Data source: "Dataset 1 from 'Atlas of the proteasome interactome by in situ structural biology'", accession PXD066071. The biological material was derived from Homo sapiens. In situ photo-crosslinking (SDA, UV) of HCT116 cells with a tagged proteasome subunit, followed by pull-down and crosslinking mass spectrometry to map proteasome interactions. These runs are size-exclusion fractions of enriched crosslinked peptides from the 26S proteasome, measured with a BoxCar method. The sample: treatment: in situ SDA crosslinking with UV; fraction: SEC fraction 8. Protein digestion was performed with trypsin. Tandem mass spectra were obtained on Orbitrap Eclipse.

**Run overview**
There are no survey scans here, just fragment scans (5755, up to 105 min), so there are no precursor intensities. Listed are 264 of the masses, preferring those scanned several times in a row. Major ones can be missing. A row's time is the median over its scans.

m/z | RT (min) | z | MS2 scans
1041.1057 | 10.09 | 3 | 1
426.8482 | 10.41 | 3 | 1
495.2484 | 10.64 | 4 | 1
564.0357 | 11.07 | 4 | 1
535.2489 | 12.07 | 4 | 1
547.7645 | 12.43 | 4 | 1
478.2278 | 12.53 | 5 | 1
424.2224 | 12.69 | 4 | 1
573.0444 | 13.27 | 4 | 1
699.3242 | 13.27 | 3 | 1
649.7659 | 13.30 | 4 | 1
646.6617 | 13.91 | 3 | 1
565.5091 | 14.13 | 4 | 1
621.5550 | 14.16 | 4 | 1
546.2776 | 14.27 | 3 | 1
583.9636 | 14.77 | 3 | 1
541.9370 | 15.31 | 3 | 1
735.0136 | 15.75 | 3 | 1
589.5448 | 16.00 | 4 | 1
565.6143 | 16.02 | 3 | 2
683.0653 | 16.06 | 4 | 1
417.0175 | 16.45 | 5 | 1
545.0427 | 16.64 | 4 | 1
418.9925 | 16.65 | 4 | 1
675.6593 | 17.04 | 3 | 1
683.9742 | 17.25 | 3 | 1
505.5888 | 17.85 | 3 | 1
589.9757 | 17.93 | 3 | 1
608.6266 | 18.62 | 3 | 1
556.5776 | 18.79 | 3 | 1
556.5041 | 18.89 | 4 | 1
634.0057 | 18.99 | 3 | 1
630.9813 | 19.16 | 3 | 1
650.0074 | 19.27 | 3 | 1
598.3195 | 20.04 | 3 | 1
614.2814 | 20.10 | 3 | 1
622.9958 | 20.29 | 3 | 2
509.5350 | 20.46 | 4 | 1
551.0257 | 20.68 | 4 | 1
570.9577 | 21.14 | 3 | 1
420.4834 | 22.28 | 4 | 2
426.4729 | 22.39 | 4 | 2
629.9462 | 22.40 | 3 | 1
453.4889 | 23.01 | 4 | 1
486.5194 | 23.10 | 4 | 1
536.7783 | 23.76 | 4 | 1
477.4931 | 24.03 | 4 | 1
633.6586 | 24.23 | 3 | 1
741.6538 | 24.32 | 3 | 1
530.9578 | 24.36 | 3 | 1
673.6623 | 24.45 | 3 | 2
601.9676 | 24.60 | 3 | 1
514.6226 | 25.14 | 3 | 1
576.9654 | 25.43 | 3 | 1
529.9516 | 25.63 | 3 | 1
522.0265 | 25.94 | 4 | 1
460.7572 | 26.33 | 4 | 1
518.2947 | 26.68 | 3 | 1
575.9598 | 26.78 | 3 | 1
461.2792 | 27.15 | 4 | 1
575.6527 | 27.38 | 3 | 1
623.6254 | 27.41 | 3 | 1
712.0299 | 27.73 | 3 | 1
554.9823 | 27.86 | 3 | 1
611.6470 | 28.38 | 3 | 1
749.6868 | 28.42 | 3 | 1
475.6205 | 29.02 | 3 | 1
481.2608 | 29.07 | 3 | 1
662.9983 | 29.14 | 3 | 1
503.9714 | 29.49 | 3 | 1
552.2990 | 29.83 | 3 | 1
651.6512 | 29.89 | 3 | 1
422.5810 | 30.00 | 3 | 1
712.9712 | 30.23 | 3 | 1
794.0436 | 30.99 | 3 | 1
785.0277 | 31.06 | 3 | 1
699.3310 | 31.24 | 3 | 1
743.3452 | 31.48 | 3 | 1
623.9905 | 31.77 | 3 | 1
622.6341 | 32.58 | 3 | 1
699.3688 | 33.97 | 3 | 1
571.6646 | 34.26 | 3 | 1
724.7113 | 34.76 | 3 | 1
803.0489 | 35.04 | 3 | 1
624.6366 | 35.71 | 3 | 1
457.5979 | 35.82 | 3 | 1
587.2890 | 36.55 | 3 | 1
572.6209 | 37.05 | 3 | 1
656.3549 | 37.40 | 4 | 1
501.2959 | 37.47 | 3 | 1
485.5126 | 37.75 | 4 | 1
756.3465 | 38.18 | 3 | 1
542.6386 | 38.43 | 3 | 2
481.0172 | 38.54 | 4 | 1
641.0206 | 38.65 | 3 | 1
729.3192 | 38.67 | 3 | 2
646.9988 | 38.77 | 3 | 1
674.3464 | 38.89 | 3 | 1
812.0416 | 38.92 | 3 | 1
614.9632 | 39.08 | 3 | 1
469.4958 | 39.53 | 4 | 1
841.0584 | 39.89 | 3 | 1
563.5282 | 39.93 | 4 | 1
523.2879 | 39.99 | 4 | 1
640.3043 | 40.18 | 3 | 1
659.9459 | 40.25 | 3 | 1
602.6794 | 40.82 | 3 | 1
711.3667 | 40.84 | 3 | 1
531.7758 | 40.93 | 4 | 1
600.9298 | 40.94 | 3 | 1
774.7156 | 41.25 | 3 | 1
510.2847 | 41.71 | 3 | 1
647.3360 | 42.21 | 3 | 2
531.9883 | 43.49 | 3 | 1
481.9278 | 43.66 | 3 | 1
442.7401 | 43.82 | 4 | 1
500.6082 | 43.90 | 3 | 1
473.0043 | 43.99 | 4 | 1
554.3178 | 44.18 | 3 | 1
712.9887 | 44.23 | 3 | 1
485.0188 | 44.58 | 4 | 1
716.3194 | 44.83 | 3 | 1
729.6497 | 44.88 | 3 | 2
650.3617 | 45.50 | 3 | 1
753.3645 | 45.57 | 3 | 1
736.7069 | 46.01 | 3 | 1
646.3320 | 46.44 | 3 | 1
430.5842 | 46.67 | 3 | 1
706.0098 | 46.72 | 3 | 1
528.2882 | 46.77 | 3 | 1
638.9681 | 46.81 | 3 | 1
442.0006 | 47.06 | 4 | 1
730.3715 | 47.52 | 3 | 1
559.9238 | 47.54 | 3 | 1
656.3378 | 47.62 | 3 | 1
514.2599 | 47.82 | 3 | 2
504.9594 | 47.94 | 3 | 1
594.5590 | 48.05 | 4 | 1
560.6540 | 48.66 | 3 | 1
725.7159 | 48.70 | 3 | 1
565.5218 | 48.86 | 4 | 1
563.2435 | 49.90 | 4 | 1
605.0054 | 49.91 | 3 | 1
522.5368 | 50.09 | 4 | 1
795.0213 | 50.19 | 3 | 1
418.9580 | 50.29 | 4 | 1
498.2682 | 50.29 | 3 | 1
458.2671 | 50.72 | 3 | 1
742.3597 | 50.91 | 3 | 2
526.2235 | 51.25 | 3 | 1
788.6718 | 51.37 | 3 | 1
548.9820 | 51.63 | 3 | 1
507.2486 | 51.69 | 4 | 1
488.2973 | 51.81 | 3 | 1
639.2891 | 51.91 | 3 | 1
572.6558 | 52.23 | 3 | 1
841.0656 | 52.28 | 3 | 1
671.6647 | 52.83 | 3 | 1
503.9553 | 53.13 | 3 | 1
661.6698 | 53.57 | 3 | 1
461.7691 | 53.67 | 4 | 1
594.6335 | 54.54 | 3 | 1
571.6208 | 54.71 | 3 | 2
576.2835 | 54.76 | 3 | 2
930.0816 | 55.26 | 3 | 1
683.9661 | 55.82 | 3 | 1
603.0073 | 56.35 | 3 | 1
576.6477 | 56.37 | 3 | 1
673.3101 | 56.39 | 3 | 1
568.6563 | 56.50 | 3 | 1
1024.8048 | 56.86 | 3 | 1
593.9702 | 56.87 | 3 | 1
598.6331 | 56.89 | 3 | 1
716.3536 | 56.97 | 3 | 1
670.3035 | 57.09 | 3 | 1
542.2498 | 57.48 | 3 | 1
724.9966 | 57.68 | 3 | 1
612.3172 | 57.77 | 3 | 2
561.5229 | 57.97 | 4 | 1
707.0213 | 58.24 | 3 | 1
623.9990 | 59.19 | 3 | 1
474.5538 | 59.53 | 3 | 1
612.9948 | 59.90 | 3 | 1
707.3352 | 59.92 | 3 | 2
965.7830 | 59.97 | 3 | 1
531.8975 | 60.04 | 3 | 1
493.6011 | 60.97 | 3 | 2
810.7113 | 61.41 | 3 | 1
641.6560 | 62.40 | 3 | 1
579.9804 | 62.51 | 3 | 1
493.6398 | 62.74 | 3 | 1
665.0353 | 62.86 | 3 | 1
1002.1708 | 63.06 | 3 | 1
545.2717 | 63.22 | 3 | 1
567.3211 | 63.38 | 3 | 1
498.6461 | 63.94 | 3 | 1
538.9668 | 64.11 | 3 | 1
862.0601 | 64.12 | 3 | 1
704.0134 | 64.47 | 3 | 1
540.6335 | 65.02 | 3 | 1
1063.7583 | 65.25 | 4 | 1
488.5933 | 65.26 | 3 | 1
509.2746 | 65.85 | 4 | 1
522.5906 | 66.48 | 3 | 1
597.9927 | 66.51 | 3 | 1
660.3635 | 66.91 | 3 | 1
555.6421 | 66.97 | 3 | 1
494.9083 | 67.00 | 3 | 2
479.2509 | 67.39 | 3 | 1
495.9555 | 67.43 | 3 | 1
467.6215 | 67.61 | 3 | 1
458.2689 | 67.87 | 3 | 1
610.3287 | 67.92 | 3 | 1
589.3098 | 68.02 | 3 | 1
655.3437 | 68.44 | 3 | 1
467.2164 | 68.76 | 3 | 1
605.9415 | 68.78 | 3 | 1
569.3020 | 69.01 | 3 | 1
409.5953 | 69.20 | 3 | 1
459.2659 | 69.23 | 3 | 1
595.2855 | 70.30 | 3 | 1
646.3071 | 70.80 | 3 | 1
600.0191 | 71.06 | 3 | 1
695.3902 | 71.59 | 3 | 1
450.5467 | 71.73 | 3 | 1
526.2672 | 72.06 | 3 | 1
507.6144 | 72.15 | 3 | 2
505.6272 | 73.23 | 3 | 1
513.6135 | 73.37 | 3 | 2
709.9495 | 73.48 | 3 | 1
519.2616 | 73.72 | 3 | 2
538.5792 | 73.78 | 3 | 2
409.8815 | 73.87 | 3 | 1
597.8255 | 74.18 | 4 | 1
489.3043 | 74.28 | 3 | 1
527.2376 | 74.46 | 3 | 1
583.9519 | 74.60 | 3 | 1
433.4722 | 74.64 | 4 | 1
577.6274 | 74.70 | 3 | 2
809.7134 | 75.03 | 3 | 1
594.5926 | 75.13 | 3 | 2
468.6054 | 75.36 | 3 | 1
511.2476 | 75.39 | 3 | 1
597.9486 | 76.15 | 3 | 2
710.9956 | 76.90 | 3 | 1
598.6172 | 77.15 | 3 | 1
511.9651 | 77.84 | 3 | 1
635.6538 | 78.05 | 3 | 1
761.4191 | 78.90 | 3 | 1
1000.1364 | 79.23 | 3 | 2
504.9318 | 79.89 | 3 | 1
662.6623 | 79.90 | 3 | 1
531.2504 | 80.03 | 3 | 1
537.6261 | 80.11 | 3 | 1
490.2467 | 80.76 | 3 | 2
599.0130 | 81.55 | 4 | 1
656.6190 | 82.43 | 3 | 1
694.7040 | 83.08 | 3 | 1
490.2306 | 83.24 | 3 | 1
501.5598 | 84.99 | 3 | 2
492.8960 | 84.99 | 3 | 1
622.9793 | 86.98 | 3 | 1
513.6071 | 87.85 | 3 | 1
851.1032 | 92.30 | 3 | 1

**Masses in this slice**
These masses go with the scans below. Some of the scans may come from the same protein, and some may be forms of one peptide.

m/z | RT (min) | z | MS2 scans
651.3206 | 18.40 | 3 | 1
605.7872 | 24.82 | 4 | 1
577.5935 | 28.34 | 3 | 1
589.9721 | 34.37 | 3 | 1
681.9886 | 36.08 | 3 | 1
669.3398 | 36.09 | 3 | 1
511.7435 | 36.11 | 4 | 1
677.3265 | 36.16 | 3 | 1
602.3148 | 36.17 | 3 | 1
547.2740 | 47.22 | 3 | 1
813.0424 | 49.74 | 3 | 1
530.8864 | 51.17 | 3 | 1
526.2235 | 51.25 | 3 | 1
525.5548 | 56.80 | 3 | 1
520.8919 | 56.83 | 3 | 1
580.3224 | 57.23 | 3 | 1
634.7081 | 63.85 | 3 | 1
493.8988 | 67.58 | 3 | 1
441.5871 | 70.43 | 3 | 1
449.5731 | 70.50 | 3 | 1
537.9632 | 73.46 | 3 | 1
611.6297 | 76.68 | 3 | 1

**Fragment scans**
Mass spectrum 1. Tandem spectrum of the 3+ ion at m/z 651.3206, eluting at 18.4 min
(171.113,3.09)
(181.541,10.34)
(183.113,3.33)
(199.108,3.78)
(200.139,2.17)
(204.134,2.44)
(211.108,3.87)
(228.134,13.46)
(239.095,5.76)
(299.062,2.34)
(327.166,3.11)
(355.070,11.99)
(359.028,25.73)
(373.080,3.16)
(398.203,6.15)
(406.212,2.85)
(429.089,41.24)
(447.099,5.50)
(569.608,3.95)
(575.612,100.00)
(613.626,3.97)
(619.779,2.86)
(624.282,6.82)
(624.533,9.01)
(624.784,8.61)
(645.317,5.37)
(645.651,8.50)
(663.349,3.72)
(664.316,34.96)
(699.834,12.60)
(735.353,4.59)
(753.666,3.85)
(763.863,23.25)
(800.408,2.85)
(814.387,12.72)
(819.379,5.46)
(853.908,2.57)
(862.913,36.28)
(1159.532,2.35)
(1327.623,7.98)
Identified fragments: 204.134 y_2 +GK | 406.212 y_4 +AM | 663.349 y_7 +SAV | 800.408 y_8 +H | 1159.532 y_12 | 1327.623 y_14 +PA | 664.316 y_14 2+ | 699.834 y_15 2+ +A | 735.353 y_16 2+ +A | 763.863 y_17 2+ +G | 814.387 y_18 2+ +T | 862.913 y_19 2+ +P | 575.612 y_19 3+ | 613.626 y_20 3+ +N | 228.134 b_2 +LN | 853.908 y_19-H2O 2+ | 211.108 b_2-NH3 | 200.139 a_2 | 645.651 parent-NH3 3+ | 171.113 internal AV | 199.108 internal PT | 327.166 internal PTGA | 398.203 internal PTGAA
Candidate peptides:
#1 LNPTGAAPAGC[+57.0215]AAHSAVAMGK (confidence 0.99)
From: Rab9 effector protein with kelch motifs (RABEPK, Q7Z6M1)

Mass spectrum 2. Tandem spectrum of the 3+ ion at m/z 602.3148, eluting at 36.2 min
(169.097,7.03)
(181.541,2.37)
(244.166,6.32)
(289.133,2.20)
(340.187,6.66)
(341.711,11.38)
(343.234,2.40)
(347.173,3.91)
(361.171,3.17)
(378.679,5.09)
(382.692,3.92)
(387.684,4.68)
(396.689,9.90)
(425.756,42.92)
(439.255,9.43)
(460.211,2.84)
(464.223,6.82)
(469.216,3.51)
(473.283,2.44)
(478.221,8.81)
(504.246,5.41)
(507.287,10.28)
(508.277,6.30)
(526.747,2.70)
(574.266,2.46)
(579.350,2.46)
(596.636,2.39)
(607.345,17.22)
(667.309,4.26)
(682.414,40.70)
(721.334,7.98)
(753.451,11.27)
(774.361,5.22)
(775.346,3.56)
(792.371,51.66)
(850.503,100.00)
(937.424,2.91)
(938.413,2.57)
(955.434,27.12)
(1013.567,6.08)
Identified fragments: 244.166 y_2 +PK | 343.234 y_3 +V | 682.414 y_6 +PLE | 341.711 y_6 2+ | 753.451 y_7 +A | 850.503 y_8 +P | 425.756 y_8 2+ | 1013.567 y_9 +Y | 507.287 y_9 2+ | 289.133 b_2 +C[+57.0215]K | 574.266 b_5 +PST | 721.334 b_6 +F | 361.171 b_6 2+ | 792.371 b_7 +A | 396.689 b_7 2+ | 955.434 b_8 +Y | 478.221 b_8 2+ | 526.747 b_9 2+ +P | 774.361 b_7-H2O | 775.346 b_7-NH3 | 387.684 b_7-H2O 2+ | 937.424 b_8-H2O | 938.413 b_8-NH3 | 469.216 b_8-H2O 2+ | 596.636 parent-NH3 3+ | 169.097 internal PA | 340.187 internal PLE | 439.255 internal PLEV | 504.246 internal PSTFA | 508.277 internal PAPLE | 607.345 internal PAPLEV | 667.309 internal PSTFAY
Candidate peptides:
#1 C[+57.0215]KPSTFAYPAPLEVPK (confidence 0.99)
From: 26S proteasome non-ATPase regulatory subunit 1 (PSMD1, Q99460)

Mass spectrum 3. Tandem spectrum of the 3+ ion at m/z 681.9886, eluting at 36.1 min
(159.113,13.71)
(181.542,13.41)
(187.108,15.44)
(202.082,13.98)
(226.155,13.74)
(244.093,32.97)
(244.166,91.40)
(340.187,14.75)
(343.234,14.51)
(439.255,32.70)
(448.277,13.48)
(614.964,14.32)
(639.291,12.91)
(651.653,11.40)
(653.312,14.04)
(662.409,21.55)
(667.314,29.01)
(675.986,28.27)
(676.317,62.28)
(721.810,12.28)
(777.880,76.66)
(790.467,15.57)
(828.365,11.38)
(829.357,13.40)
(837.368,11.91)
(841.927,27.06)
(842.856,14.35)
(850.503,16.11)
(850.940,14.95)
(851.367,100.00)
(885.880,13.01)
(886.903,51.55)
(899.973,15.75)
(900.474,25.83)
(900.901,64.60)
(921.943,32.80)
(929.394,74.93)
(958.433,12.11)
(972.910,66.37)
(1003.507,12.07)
Identified fragments: 244.166 y_2 +PK | 343.234 y_3 +V | 777.880 y_14 2+ | 841.927 y_15 2+ +K | 921.943 y_16 2+ +C[+57.0215] | 614.964 y_16 3+ | 202.082 b_2 +SN | 851.367 b_15 2+ | 900.901 b_16 2+ +V | 226.155 y_2-H2O | 842.856 b_15-NH3 2+ | 675.986 parent-H2O 3+ | 676.317 parent-NH3 3+
Candidate peptides:
#1 SNC[+57.0215]KPSTFAYPAPLEVPK with a calcium ion in place of two protons (+37.947 Da); the site is not settled (confidence 0.40)
#2 another sequence or form (confidence 0.60)
From: 26S proteasome non-ATPase regulatory subunit 1 (PSMD1, Q99460), if the peptide is right

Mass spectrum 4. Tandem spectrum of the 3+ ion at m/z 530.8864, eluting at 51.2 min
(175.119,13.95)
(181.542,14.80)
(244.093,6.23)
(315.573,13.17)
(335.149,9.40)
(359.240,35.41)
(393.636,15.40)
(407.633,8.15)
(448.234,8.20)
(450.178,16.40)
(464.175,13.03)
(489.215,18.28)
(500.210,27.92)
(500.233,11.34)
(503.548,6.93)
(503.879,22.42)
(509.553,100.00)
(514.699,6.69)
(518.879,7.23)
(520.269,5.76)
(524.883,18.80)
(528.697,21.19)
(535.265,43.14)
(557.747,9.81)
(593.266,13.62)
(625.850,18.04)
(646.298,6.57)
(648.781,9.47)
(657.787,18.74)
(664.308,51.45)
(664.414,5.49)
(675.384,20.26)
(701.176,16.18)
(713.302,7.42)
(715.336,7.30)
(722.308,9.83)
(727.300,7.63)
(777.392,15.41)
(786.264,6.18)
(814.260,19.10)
Identified fragments: 175.119 y_1 +R | 335.149 y_2 +C[+57.0215] | 448.234 y_3 +L | 535.265 y_4 +S | 664.308 y_5 +E | 777.392 y_6 +I | 557.747 y_9 2+ +D[+37.9469]AL | 593.266 y_10 2+ +A | 657.787 y_11 2+ +E | 722.308 y_12 2+ +E | 701.176 b_6 | 814.260 b_7 +L | 646.298 y_5-H2O | 648.781 y_11-H2O 2+ | 713.302 y_12-H2O 2+ | 786.264 a_7 | 509.553 parent-CH4SO 3+ | 524.883 parent-H2O 3+
Candidate peptides:
#1 M[+15.9949]EEADALIESLC[+57.0215]R plus a calcium ion in place of two protons (+37.947 Da), site not determined (confidence 0.90)
From: 26S proteasome non-ATPase regulatory subunit 1 (PSMD1, Q99460)

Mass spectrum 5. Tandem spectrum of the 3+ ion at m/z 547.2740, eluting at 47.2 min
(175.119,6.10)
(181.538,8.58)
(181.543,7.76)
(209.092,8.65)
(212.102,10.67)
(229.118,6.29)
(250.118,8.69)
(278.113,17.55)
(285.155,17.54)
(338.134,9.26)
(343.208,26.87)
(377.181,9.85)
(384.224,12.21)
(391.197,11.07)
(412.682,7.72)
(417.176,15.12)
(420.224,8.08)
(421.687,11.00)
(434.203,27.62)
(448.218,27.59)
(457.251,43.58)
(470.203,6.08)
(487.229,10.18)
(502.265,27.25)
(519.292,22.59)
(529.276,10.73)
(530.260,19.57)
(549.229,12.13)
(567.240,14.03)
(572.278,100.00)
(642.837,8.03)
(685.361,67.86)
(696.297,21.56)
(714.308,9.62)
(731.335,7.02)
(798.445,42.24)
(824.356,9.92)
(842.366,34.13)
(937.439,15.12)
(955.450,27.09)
Identified fragments: 175.119 y_1 +R | 343.208 y_3 +PA | 457.251 y_4 +N | 572.278 y_5 +D | 685.361 y_6 +L | 798.445 y_7 +L | 642.837 y_11 2+ | 567.240 b_5 | 714.308 b_6 +F | 842.366 b_7 +Q | 955.450 b_8 +L | 209.092 b_2-H2O | 338.134 b_3-H2O | 549.229 b_5-H2O | 696.297 b_6-H2O | 824.356 b_7-H2O | 937.439 b_8-H2O | 212.102 internal PN | 229.118 internal LD | 487.229 internal PNFQ
Candidate peptides:
#1 EPEPNFQLLDNPAR (confidence 0.99)
From: 26S proteasome non-ATPase regulatory subunit 1 (PSMD1, Q99460)

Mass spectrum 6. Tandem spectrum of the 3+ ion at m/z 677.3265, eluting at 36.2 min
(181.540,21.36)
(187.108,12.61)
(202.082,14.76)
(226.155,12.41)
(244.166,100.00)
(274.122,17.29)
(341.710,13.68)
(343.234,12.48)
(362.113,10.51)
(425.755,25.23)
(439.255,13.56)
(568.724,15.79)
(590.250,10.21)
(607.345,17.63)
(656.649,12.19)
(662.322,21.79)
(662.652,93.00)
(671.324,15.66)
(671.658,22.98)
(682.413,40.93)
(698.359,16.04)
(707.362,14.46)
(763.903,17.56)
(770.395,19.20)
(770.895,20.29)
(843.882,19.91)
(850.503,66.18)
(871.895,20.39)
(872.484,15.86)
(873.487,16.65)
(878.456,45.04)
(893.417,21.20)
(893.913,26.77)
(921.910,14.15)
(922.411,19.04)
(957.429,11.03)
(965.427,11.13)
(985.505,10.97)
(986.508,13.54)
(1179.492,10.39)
Identified fragments: no ion series assigned
Candidate peptides: unidentified

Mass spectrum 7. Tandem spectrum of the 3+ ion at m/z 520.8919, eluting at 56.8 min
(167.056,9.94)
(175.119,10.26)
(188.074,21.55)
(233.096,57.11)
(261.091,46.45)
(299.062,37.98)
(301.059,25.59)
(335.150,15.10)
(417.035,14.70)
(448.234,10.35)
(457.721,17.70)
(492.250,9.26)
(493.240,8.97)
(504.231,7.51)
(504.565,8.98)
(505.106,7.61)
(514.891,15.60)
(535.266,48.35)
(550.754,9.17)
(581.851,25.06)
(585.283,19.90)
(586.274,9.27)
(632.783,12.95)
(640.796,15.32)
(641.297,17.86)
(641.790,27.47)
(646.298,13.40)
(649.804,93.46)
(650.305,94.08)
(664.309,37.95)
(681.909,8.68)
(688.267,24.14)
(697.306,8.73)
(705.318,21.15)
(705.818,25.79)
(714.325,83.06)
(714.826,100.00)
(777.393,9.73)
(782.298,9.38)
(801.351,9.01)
Identified fragments: no ion series assigned
Candidate peptides: unidentified

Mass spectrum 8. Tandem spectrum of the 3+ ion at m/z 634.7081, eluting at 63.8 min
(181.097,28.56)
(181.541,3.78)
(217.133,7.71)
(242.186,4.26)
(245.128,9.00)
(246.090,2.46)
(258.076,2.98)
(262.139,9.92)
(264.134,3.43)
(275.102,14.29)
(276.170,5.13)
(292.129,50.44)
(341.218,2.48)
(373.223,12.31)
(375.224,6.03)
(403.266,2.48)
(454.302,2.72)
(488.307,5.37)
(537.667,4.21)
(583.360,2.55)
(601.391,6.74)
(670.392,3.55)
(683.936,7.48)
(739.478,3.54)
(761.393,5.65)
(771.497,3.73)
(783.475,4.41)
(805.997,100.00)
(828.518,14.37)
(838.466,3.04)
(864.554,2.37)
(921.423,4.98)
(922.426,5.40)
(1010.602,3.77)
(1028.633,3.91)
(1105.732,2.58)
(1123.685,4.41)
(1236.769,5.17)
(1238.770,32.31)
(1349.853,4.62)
Identified fragments: 262.139 y_2 +KD | 375.224 y_3 +L | 488.307 y_4 +I | 601.391 y_5 +I | 771.497 y_7 +GI | 828.518 y_8 +G | 1028.633 y_10 +SI | 1238.770 y_12 +PL | 683.936 y_13 2+ +K | 805.997 y_15 2+ +PF | 537.667 y_15 3+ | 292.129 b_2 +YQ | 761.393 b_6 | 275.102 b_2-NH3 | 264.134 a_2 | 217.133 internal PF-CO | 242.186 internal LK | 245.128 internal PF | 276.170 internal FK | 341.218 internal IGGI | 373.223 internal PFK | 583.360 internal PFKPL | 670.392 internal PFKPLS
Candidate peptides:
#1 YQPFKPLSIGGIIILKD (confidence 0.99)
From: 26S proteasome non-ATPase regulatory subunit 1 (PSMD1, Q99460)

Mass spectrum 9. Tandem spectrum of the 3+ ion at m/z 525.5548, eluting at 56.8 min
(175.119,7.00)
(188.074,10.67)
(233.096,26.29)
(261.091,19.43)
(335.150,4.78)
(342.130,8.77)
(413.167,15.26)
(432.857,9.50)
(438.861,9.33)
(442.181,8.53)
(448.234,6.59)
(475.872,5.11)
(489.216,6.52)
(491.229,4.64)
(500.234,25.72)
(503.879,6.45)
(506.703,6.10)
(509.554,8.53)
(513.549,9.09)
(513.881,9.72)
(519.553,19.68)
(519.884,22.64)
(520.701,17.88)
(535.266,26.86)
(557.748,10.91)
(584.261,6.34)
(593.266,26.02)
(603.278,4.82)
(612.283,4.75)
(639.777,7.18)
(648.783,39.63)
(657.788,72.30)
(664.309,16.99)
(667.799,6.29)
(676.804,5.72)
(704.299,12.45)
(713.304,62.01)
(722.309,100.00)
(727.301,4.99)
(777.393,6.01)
Against scan 4, the neutral mass is about 15.99 Da lighter. The peaks in common include that scan's y_3, y_4, y_5, y_6, y_9 2+, y_10 2+, y_11 2+ and y_12 2+.
Identified fragments: 175.119 y_1 +R | 335.150 y_2 +C[+57.0215] | 448.234 y_3 +L | 535.266 y_4 +S | 664.309 y_5 +E | 777.393 y_6 +I | 557.748 y_9 2+ +D[+37.9469]AL | 593.266 y_10 2+ +A | 657.788 y_11 2+ +E | 438.861 y_11 3+ | 722.309 y_12 2+ +E | 261.091 b_2 +ME | 584.261 y_10-H2O 2+ | 648.783 y_11-H2O 2+ | 713.304 y_12-H2O 2+ | 233.096 a_2 | 519.553 parent-H2O 3+ | 519.884 parent-NH3 3+
Candidate peptides:
#1 MEEADALIESLC[+57.0215]R + a calcium ion in place of two protons (+37.947 Da) (site open) (confidence 0.90)
From: 26S proteasome non-ATPase regulatory subunit 1 (PSMD1, Q99460)

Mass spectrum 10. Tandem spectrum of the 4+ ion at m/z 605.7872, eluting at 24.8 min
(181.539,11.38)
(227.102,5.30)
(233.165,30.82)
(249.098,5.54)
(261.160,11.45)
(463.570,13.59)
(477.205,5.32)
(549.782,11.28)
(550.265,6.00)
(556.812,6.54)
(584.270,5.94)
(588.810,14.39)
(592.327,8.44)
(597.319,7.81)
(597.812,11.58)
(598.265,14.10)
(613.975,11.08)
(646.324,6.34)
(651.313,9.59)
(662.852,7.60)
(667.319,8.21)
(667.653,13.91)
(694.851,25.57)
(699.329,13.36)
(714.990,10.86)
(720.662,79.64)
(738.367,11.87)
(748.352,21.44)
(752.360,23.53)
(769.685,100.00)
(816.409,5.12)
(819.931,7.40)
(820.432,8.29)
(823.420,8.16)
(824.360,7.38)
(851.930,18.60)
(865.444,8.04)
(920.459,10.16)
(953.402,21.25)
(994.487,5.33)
Identified fragments: 588.810 y_9 2+ | 646.324 y_10 2+ +D | 694.851 y_11 2+ +P | 463.570 y_11 3+ | 738.367 y_12 2+ +S | 823.420 y_14 2+ +GL | 851.930 y_15 2+ +G | 920.459 y_16 2+ +H | 613.975 y_16 3+ | 667.319 y_17 3+ +C[+57.0215] | 720.662 y_18 3+ +C[+57.0215] | 769.685 y_19 3+ +F | 261.160 b_2 +IF | 556.812 y_9-CH4SO 2+ | 662.852 y_11-CH4SO 2+ | 819.931 y_15-CH4SO 2+ | 233.165 a_2 | 667.653 y_17 3+ isotope | 820.432 y_15-CH4SO 2+ isotope
Candidate peptides:
#1 IFC[+57.0215]C[+57.0215]HGGLSPDLQSM[+15.9949]EQIRR (confidence 0.99)
From: Serine/threonine-protein phosphatase PP1-alpha catalytic subunit (PPP1CA, P62136) (or a close relative)

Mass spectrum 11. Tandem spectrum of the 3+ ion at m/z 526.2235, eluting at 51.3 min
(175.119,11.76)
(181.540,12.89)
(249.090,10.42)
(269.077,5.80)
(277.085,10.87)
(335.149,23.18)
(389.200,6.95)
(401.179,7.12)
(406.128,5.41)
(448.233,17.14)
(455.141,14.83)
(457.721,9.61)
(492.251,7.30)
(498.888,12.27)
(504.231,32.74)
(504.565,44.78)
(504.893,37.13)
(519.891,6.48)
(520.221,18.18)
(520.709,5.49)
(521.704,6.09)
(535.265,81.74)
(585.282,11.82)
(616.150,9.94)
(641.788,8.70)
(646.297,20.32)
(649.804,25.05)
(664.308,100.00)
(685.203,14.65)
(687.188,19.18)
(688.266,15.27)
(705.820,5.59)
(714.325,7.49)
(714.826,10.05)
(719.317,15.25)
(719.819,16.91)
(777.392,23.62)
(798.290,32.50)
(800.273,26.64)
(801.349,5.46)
Relative to scan 4, this peptide measures about 13.99 Da lighter. Recurring here: that scan's y_1, y_2, y_3, y_4, y_5 and y_6. Moved by the same mass: that scan's b_6 to 687.188, b_7 to 800.273.
Identified fragments: 175.119 y_1 +R | 335.149 y_2 +C[+57.0215] | 448.233 y_3 +L | 535.265 y_4 +S | 664.308 y_5 +E | 777.392 y_6 +I | 389.200 y_6 2+ | 277.085 b_2 +M[+15.9949]E | 406.128 b_3 +E | 616.150 b_5 +AD[+23.9581] | 687.188 b_6 +A | 800.273 b_7 +L | 646.297 y_5-H2O | 641.788 y_11-H2O 2+ | 249.090 a_2 | 504.893 parent-CH4SO 3+ | 520.221 parent-H2O 3+
Candidate peptides:
#1 M[+15.9949]EEADALIESLC[+57.0215]R with an aluminium ion in place of three protons (+23.958 Da) (unlocalised) (confidence 0.90)
From: 26S proteasome non-ATPase regulatory subunit 1 (PSMD1, Q99460)

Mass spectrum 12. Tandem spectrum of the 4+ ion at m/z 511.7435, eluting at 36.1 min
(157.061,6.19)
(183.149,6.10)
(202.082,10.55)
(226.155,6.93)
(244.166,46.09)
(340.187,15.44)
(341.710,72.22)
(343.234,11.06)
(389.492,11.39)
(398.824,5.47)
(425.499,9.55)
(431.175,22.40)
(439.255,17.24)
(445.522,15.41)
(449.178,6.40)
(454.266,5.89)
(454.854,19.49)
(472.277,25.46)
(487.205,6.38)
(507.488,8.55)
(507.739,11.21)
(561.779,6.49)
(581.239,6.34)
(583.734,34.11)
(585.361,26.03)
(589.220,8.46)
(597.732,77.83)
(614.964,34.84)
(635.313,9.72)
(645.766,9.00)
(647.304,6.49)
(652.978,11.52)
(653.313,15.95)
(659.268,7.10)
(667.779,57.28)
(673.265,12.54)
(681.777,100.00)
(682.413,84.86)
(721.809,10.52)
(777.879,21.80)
Identified fragments: no ion series assigned
Candidate peptides: not identified

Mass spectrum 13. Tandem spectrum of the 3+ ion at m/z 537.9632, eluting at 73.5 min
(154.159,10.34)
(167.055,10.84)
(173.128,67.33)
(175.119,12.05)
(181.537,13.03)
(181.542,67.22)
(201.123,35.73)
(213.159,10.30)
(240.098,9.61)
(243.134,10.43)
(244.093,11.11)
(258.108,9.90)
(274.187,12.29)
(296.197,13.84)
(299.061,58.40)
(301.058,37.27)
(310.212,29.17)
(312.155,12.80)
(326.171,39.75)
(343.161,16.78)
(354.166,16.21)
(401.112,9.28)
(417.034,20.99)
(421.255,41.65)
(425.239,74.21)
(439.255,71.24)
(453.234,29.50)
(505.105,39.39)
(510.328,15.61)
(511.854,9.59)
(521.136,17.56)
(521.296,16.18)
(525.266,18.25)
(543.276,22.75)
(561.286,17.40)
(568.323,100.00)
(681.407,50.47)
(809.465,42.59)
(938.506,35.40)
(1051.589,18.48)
Identified fragments: 175.119 y_1 +R | 274.187 y_2 +V | 421.255 y_3 +F | 568.323 y_4 +F | 681.407 y_5 +L | 809.465 y_6 +Q | 938.506 y_7 +E | 1051.589 y_8 +I | 201.123 b_2 +TV | 561.286 b_6 | 543.276 b_6-H2O | 173.128 a_2
Candidate peptides:
#1 TVSSSVIEQLFFVR (confidence 0.99)
From: COUP transcription factor 2 (NR2F2, P24468) (or a close relative)

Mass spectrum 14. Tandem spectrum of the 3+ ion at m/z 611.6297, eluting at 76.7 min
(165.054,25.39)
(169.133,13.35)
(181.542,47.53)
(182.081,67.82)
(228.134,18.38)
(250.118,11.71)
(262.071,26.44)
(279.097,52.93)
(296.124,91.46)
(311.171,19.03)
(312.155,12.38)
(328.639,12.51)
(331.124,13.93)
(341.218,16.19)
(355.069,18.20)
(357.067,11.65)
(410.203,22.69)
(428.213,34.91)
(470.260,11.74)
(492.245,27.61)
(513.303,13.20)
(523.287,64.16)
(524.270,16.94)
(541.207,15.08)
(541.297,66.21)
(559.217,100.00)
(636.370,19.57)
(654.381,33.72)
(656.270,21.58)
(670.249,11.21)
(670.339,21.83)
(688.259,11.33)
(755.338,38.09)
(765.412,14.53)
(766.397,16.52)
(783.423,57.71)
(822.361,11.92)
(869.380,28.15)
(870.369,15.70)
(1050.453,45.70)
Identified fragments: 182.081 y_1 +Y | 296.124 y_2 +N | 492.245 y_4 +PV | 822.361 y_7 +TND | 1050.453 y_9 +PM | 428.213 b_4 | 541.297 b_5 +L | 654.381 b_6 +L | 783.423 b_7 +E | 279.097 y_2-NH3 | 410.203 b_4-H2O | 523.287 b_5-H2O | 524.270 b_5-NH3 | 636.370 b_6-H2O | 765.412 b_7-H2O | 766.397 b_7-NH3 | 513.303 a_5 | 228.134 internal IN | 311.171 internal PVN | 312.155 internal DPV | 331.124 internal TND | 341.218 internal INL | 470.260 internal NLLE | 559.217 internal PMTND | 656.270 internal PMTNDP
Candidate peptides:
#1 EAINLLEPMTNDPVNY (confidence 0.99)
From: 26S proteasome non-ATPase regulatory subunit 1 (PSMD1, Q99460)

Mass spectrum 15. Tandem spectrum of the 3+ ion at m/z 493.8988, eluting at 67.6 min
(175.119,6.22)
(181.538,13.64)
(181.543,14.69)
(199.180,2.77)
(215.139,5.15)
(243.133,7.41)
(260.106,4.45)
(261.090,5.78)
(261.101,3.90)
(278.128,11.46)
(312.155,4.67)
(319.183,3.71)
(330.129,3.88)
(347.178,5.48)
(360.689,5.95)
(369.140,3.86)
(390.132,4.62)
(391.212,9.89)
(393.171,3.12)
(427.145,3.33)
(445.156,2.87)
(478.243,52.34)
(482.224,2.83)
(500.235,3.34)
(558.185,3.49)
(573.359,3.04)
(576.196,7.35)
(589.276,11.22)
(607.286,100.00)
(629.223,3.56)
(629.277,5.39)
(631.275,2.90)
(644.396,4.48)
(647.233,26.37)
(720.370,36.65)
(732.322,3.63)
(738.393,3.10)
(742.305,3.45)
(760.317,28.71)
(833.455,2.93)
Identified fragments: 175.119 y_1 +R | 278.128 y_2 +C | 391.212 y_3 +L | 478.243 y_4 +S | 607.286 y_5 +E | 720.370 y_6 +I | 360.689 y_6 2+ | 833.455 y_7 +L | 261.090 b_2 +ME | 390.132 b_3 +E | 576.196 b_5 +AD | 647.233 b_6 +A | 760.317 b_7 +L | 261.101 y_2-NH3 | 589.276 y_5-H2O | 558.185 b_5-H2O | 629.223 b_6-H2O | 742.305 b_7-H2O | 732.322 a_7 | 215.139 internal IE-CO | 243.133 internal IE | 330.129 internal EEA | 445.156 internal EEAD
Candidate peptides:
#1 MEEADALIESLCR (confidence 0.99)
From: 26S proteasome non-ATPase regulatory subunit 1 (PSMD1, Q99460)

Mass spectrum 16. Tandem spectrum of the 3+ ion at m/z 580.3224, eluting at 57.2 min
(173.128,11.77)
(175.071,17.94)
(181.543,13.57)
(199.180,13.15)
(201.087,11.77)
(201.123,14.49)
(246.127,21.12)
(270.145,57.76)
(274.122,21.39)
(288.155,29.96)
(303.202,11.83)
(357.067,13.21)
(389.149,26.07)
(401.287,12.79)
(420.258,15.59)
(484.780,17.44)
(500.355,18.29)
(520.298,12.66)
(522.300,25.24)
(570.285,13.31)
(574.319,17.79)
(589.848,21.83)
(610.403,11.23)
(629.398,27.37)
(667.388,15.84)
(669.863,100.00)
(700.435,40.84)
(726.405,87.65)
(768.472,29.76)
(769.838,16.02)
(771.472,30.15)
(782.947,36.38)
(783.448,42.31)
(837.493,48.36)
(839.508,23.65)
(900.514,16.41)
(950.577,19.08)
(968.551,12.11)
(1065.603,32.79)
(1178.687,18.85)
Identified fragments: 303.202 y_3 +GVK | 667.388 y_6 +NHI | 837.493 y_8 +GL | 950.577 y_9 +L | 1065.603 y_10 +D | 1178.687 y_11 +L | 589.848 y_11 2+ | 669.863 y_12 2+ +C[+57.0215] | 726.405 y_13 2+ +L | 782.947 y_14 2+ +L | 522.300 y_14 3+ | 175.071 b_2 +SS | 288.155 b_3 +L | 270.145 b_3-H2O | 574.319 parent-H2O 3+ | 173.128 internal SL-CO | 201.123 internal SL | 246.127 internal LC[+57.0215]-CO | 274.122 internal LC[+57.0215] | 389.149 internal C[+57.0215]LD | 783.448 y_14 2+ isotope
Candidate peptides:
#1 SSLLC[+57.0215]LDLGLNHIGVK (confidence 0.99)
From: NACHT, LRR and PYD domains-containing protein 2 (NLRP2, Q9NX02)

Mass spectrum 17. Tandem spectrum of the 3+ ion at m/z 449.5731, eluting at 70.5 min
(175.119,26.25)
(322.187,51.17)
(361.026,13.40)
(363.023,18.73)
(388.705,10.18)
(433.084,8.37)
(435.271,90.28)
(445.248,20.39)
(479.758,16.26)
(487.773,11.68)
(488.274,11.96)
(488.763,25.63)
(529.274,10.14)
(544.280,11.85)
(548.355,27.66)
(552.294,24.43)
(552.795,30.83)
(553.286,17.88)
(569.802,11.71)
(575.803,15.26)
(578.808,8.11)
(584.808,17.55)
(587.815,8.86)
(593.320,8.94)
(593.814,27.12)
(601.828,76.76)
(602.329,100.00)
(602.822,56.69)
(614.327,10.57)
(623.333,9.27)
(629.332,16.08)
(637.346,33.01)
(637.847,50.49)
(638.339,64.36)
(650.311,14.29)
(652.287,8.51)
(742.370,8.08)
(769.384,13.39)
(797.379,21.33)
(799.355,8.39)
Identified fragments: no ion series assigned
Candidate peptides: none found

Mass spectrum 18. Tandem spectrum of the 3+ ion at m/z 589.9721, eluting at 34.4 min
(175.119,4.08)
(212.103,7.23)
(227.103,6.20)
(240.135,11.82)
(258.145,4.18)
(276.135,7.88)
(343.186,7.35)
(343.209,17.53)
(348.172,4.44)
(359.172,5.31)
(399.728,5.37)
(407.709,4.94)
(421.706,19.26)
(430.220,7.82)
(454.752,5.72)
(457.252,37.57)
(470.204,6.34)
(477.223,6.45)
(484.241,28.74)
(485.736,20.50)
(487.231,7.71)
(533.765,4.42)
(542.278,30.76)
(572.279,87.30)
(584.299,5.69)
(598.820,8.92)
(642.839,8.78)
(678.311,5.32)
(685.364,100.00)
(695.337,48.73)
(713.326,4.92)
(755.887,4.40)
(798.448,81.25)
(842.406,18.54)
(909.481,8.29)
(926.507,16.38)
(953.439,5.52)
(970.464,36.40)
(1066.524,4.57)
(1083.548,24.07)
Against scan 5, the neutral mass is about 128.09 Da heavier. Shared peaks include scan 5's y_1, y_3, y_4, y_5, y_6, y_7 and y_11 2+. Shifted by that mass: scan 5's b_5 to 695.337 (b_6 here), b_6 to 842.406 (b_7 here), b_7 to 970.464 (b_8 here), b_8 to 1083.548 (b_9 here).
Identified fragments: 175.119 y_1 +R | 343.209 y_3 +PA | 457.252 y_4 +N | 572.279 y_5 +D | 685.364 y_6 +L | 343.186 y_6 2+ | 798.448 y_7 +L | 399.728 y_7 2+ | 926.507 y_8 +Q | 642.839 y_11 2+ +PNF | 755.887 y_13 2+ +PE | 258.145 b_2 +KE | 484.241 b_4 +PE | 695.337 b_6 +PN | 348.172 b_6 2+ | 842.406 b_7 +F | 421.706 b_7 2+ | 970.464 b_8 +Q | 485.736 b_8 2+ | 1083.548 b_9 +L | 542.278 b_9 2+ | 598.820 b_10 2+ +L | 909.481 y_8-NH3 | 454.752 y_8-H2O 2+ | 240.135 b_2-H2O | 678.311 b_6-NH3 | 953.439 b_8-NH3 | 477.223 b_8-NH3 2+ | 1066.524 b_9-NH3 | 533.765 b_9-NH3 2+ | 584.299 parent-NH3 3+ | 212.103 internal PN | 227.103 internal EP | 276.135 internal FQ | 359.172 internal PNF | 487.231 internal PNFQ | 713.326 internal PEPNFQ
Candidate peptides:
#1 KEPEPNFQLLDNPAR (confidence 0.99)
From: 26S proteasome non-ATPase regulatory subunit 1 (PSMD1, Q99460)

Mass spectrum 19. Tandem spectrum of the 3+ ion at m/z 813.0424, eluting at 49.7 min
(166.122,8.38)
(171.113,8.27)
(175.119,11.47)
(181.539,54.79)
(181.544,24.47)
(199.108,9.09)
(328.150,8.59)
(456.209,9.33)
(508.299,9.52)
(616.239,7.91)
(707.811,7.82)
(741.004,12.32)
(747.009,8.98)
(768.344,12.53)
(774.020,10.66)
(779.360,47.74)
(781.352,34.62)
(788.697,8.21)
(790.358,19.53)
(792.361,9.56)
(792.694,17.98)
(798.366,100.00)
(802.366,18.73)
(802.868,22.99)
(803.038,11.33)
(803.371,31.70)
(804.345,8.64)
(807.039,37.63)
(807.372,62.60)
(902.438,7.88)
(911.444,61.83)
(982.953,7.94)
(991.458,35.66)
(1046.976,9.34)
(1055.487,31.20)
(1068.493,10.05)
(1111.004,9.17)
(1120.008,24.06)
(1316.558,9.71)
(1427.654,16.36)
Identified fragments: 175.119 y_1 +R | 508.299 y_4 +PHV | 911.444 y_16 2+ | 991.458 y_17 2+ +C[+57.0215] | 1055.487 y_18 2+ +Q | 1120.008 y_19 2+ +E | 747.009 y_19 3+ | 779.360 y_20 3+ +P | 199.108 b_2 +TP | 328.150 b_3 +E | 456.209 b_4 +Q | 616.239 b_5 +C[+57.0215] | 902.438 y_16-H2O 2+ | 982.953 y_17-NH3 2+ | 1046.976 y_18-NH3 2+ | 1111.004 y_19-H2O 2+ | 171.113 a_2 | 807.039 parent-H2O 3+ | 807.372 parent-NH3 3+
Candidate peptides:
#1 TPEQC[+57.0215]PSVVSLLSESYNPHVR, carrying a calcium ion in place of two protons (+37.947 Da) at an undetermined site (confidence 0.40)
#2 another sequence or form (confidence 0.60)
From: 26S proteasome non-ATPase regulatory subunit 1 (PSMD1, Q99460), if the peptide is right

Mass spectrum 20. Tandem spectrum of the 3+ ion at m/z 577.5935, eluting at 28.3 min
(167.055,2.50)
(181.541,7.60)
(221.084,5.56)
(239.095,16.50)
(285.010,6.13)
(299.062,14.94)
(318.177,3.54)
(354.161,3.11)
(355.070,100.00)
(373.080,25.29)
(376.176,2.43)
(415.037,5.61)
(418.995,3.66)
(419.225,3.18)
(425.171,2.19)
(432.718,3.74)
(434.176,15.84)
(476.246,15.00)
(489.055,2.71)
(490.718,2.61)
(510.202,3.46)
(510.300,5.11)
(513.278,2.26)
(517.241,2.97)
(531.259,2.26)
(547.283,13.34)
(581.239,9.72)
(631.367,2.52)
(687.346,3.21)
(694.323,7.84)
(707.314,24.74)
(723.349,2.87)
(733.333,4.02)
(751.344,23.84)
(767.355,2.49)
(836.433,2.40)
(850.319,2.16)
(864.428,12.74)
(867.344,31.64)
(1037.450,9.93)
Identified fragments: 318.177 y_3 +GNK | 419.225 y_4 +T | 476.246 y_5 +G | 547.283 y_6 +A | 707.314 y_7 +C[+57.0215] | 354.161 y_7 2+ | 867.344 y_8 +C[+57.0215] | 434.176 y_8 2+ | 490.718 y_9 2+ +I | 1037.450 y_10 +G | 510.202 b_5 | 581.239 b_6 +A | 694.323 b_7 +L | 751.344 b_8 +G | 864.428 b_9 +I | 850.319 y_8-NH3 | 425.171 y_8-H2O 2+ | 517.241 b_6-CH4SO | 687.346 b_8-CH4SO | 733.333 b_8-H2O | 723.349 a_8 | 836.433 a_9
Candidate peptides:
#1 YGAAM[+15.9949]ALGIC[+57.0215]C[+57.0215]AGTGNK (confidence 0.99)
From: 26S proteasome non-ATPase regulatory subunit 1 (PSMD1, Q99460)

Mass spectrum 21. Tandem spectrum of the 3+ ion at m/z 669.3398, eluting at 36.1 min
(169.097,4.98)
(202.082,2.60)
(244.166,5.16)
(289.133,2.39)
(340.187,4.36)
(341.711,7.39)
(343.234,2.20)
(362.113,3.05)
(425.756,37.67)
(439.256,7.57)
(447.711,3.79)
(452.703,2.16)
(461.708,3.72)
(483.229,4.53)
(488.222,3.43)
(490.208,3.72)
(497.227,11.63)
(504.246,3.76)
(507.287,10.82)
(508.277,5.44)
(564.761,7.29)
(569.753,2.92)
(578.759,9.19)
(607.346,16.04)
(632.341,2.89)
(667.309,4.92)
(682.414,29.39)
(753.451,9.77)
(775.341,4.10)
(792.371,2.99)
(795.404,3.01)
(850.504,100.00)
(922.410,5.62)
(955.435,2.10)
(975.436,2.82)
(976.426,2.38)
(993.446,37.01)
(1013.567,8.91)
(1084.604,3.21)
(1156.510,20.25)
Compared with scan 2, the neutral mass is about 201.08 Da heavier. The peaks in common include that scan's y_3, y_6, y_6 2+, y_7, y_8, y_8 2+, y_9 and y_9 2+. Shifted by that mass, divided by the ion's charge: scan 2's b_2 to 490.208 (b_4 here), b_5 to 775.341 (b_7 here), b_6 to 922.410 (b_8 here), b_6 2+ to 461.708 (b_8 2+ here), b_7 to 993.446 (b_9 here).
Identified fragments: 244.166 y_2 +PK | 343.234 y_3 +V | 682.414 y_6 +PLE | 341.711 y_6 2+ | 753.451 y_7 +A | 850.504 y_8 +P | 425.756 y_8 2+ | 1013.567 y_9 +Y | 507.287 y_9 2+ | 1084.604 y_10 +A | 202.082 b_2 +SN | 362.113 b_3 +C[+57.0215] | 490.208 b_4 +K | 775.341 b_7 +PST | 922.410 b_8 +F | 461.708 b_8 2+ | 993.446 b_9 +A | 497.227 b_9 2+ | 1156.510 b_10 +Y | 578.759 b_10 2+ | 452.703 b_8-H2O 2+ | 975.436 b_9-H2O | 976.426 b_9-NH3 | 488.222 b_9-H2O 2+ | 569.753 b_10-H2O 2+ | 169.097 internal PA | 289.133 internal C[+57.0215]K | 340.187 internal PLE | 439.256 internal PLEV | 504.246 internal PSTFA | 508.277 internal PAPLE | 607.346 internal PAPLEV | 667.309 internal PSTFAY
Candidate peptides:
#1 SNC[+57.0215]KPSTFAYPAPLEVPK (confidence 0.99)
From: 26S proteasome non-ATPase regulatory subunit 1 (PSMD1, Q99460)

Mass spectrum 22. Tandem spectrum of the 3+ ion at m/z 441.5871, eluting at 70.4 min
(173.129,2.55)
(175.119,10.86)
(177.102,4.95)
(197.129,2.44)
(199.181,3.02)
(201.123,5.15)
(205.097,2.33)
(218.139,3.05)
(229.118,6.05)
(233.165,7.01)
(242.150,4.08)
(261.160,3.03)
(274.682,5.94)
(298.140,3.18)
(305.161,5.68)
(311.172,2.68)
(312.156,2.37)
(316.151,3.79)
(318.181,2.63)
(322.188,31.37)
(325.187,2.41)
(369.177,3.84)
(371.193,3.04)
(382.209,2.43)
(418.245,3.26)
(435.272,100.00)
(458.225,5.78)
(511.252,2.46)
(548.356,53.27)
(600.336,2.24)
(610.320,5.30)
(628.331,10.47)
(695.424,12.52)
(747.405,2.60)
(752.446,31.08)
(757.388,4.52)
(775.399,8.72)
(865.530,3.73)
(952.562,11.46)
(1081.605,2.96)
Identified fragments: 175.119 y_1 +R | 322.188 y_2 +F | 435.272 y_3 +L | 218.139 y_3 2+ | 548.356 y_4 +I | 274.682 y_4 2+ | 695.424 y_5 +F | 752.446 y_6 +G | 865.530 y_7 +L | 952.562 y_8 +S | 1081.605 y_9 +E | 242.150 b_3 +AAV | 371.193 b_4 +E | 458.225 b_5 +S | 628.331 b_7 +LG | 775.399 b_8 +F | 305.161 y_2-NH3 | 418.245 y_3-NH3 | 610.320 b_7-H2O | 757.388 b_8-H2O | 600.336 a_7 | 747.405 a_8 | 173.129 internal SL-CO | 177.102 internal GF-CO | 201.123 internal SL | 205.097 internal GF | 229.118 internal VE | 233.165 internal FI-CO | 261.160 internal FI | 298.140 internal VES-H2O | 316.151 internal VES | 318.181 internal LGF
Candidate peptides:
#1 AAVESLGFILFR (confidence 0.99)
From: 26S proteasome non-ATPase regulatory subunit 1 (PSMD1, Q99460)

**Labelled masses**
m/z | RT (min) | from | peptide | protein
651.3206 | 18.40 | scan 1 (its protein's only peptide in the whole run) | LNPTGAAPAGC[+57.0215]AAHSAVAMGK | RABEPK (rests on one peptide)
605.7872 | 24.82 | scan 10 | IFC[+57.0215]C[+57.0215]HGGLSPDLQSM[+15.9949]EQIRR | PPP1CA (or a close relative)
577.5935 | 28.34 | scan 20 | YGAAM[+15.9949]ALGIC[+57.0215]C[+57.0215]AGTGNK | PSMD1
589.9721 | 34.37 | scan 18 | KEPEPNFQLLDNPAR | PSMD1
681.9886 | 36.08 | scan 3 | SNC[+57.0215]KPSTFAYPAPLEVPK with a calcium ion in place of two protons (+37.947 Da); the site is not settled (only a guess) | PSMD1, if the peptide is right
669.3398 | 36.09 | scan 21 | SNC[+57.0215]KPSTFAYPAPLEVPK | PSMD1
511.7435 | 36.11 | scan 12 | not assigned | -
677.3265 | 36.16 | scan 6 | not assigned | -
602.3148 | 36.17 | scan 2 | C[+57.0215]KPSTFAYPAPLEVPK | PSMD1
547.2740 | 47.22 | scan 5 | EPEPNFQLLDNPAR | PSMD1
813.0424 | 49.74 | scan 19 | TPEQC[+57.0215]PSVVSLLSESYNPHVR with a calcium ion in place of two protons (+37.947 Da); the site is not settled (only a guess) | PSMD1, if the peptide is right
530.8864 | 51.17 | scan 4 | M[+15.9949]EEADALIESLC[+57.0215]R and a calcium ion in place of two protons (+37.947 Da), position not fixed by the fragments | PSMD1
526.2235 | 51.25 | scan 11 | M[+15.9949]EEADALIESLC[+57.0215]R with an aluminium ion in place of three protons (+23.958 Da) (unlocalised) | PSMD1
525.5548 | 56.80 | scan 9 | MEEADALIESLC[+57.0215]R plus a calcium ion in place of two protons (+37.947 Da), site not determined | PSMD1
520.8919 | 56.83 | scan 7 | not assigned | -
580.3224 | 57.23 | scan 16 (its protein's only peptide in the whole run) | SSLLC[+57.0215]LDLGLNHIGVK | NLRP2 (rests on one peptide)
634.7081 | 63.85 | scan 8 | YQPFKPLSIGGIIILKD | PSMD1
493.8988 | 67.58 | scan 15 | MEEADALIESLCR | PSMD1
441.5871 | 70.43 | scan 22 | AAVESLGFILFR | PSMD1
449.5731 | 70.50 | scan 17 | not assigned | -
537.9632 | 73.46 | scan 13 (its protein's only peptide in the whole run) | TVSSSVIEQLFFVR | NR2F2 (or a close relative) (rests on one peptide)
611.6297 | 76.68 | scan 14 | EAINLLEPMTNDPVNY | PSMD1

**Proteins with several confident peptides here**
- Scans 2, 4, 5, 8, 9, 11, 14, 15, 18, 20, 21 and 22: 9 peptides of 26S proteasome non-ATPase regulatory subunit 1 (PSMD1, Q99460). These scans cover residues 560-572, 617-628, 650-682, 804-821, 869-883 and 900-916 of its 953 residues. Scans 3 and 19 may belong here too.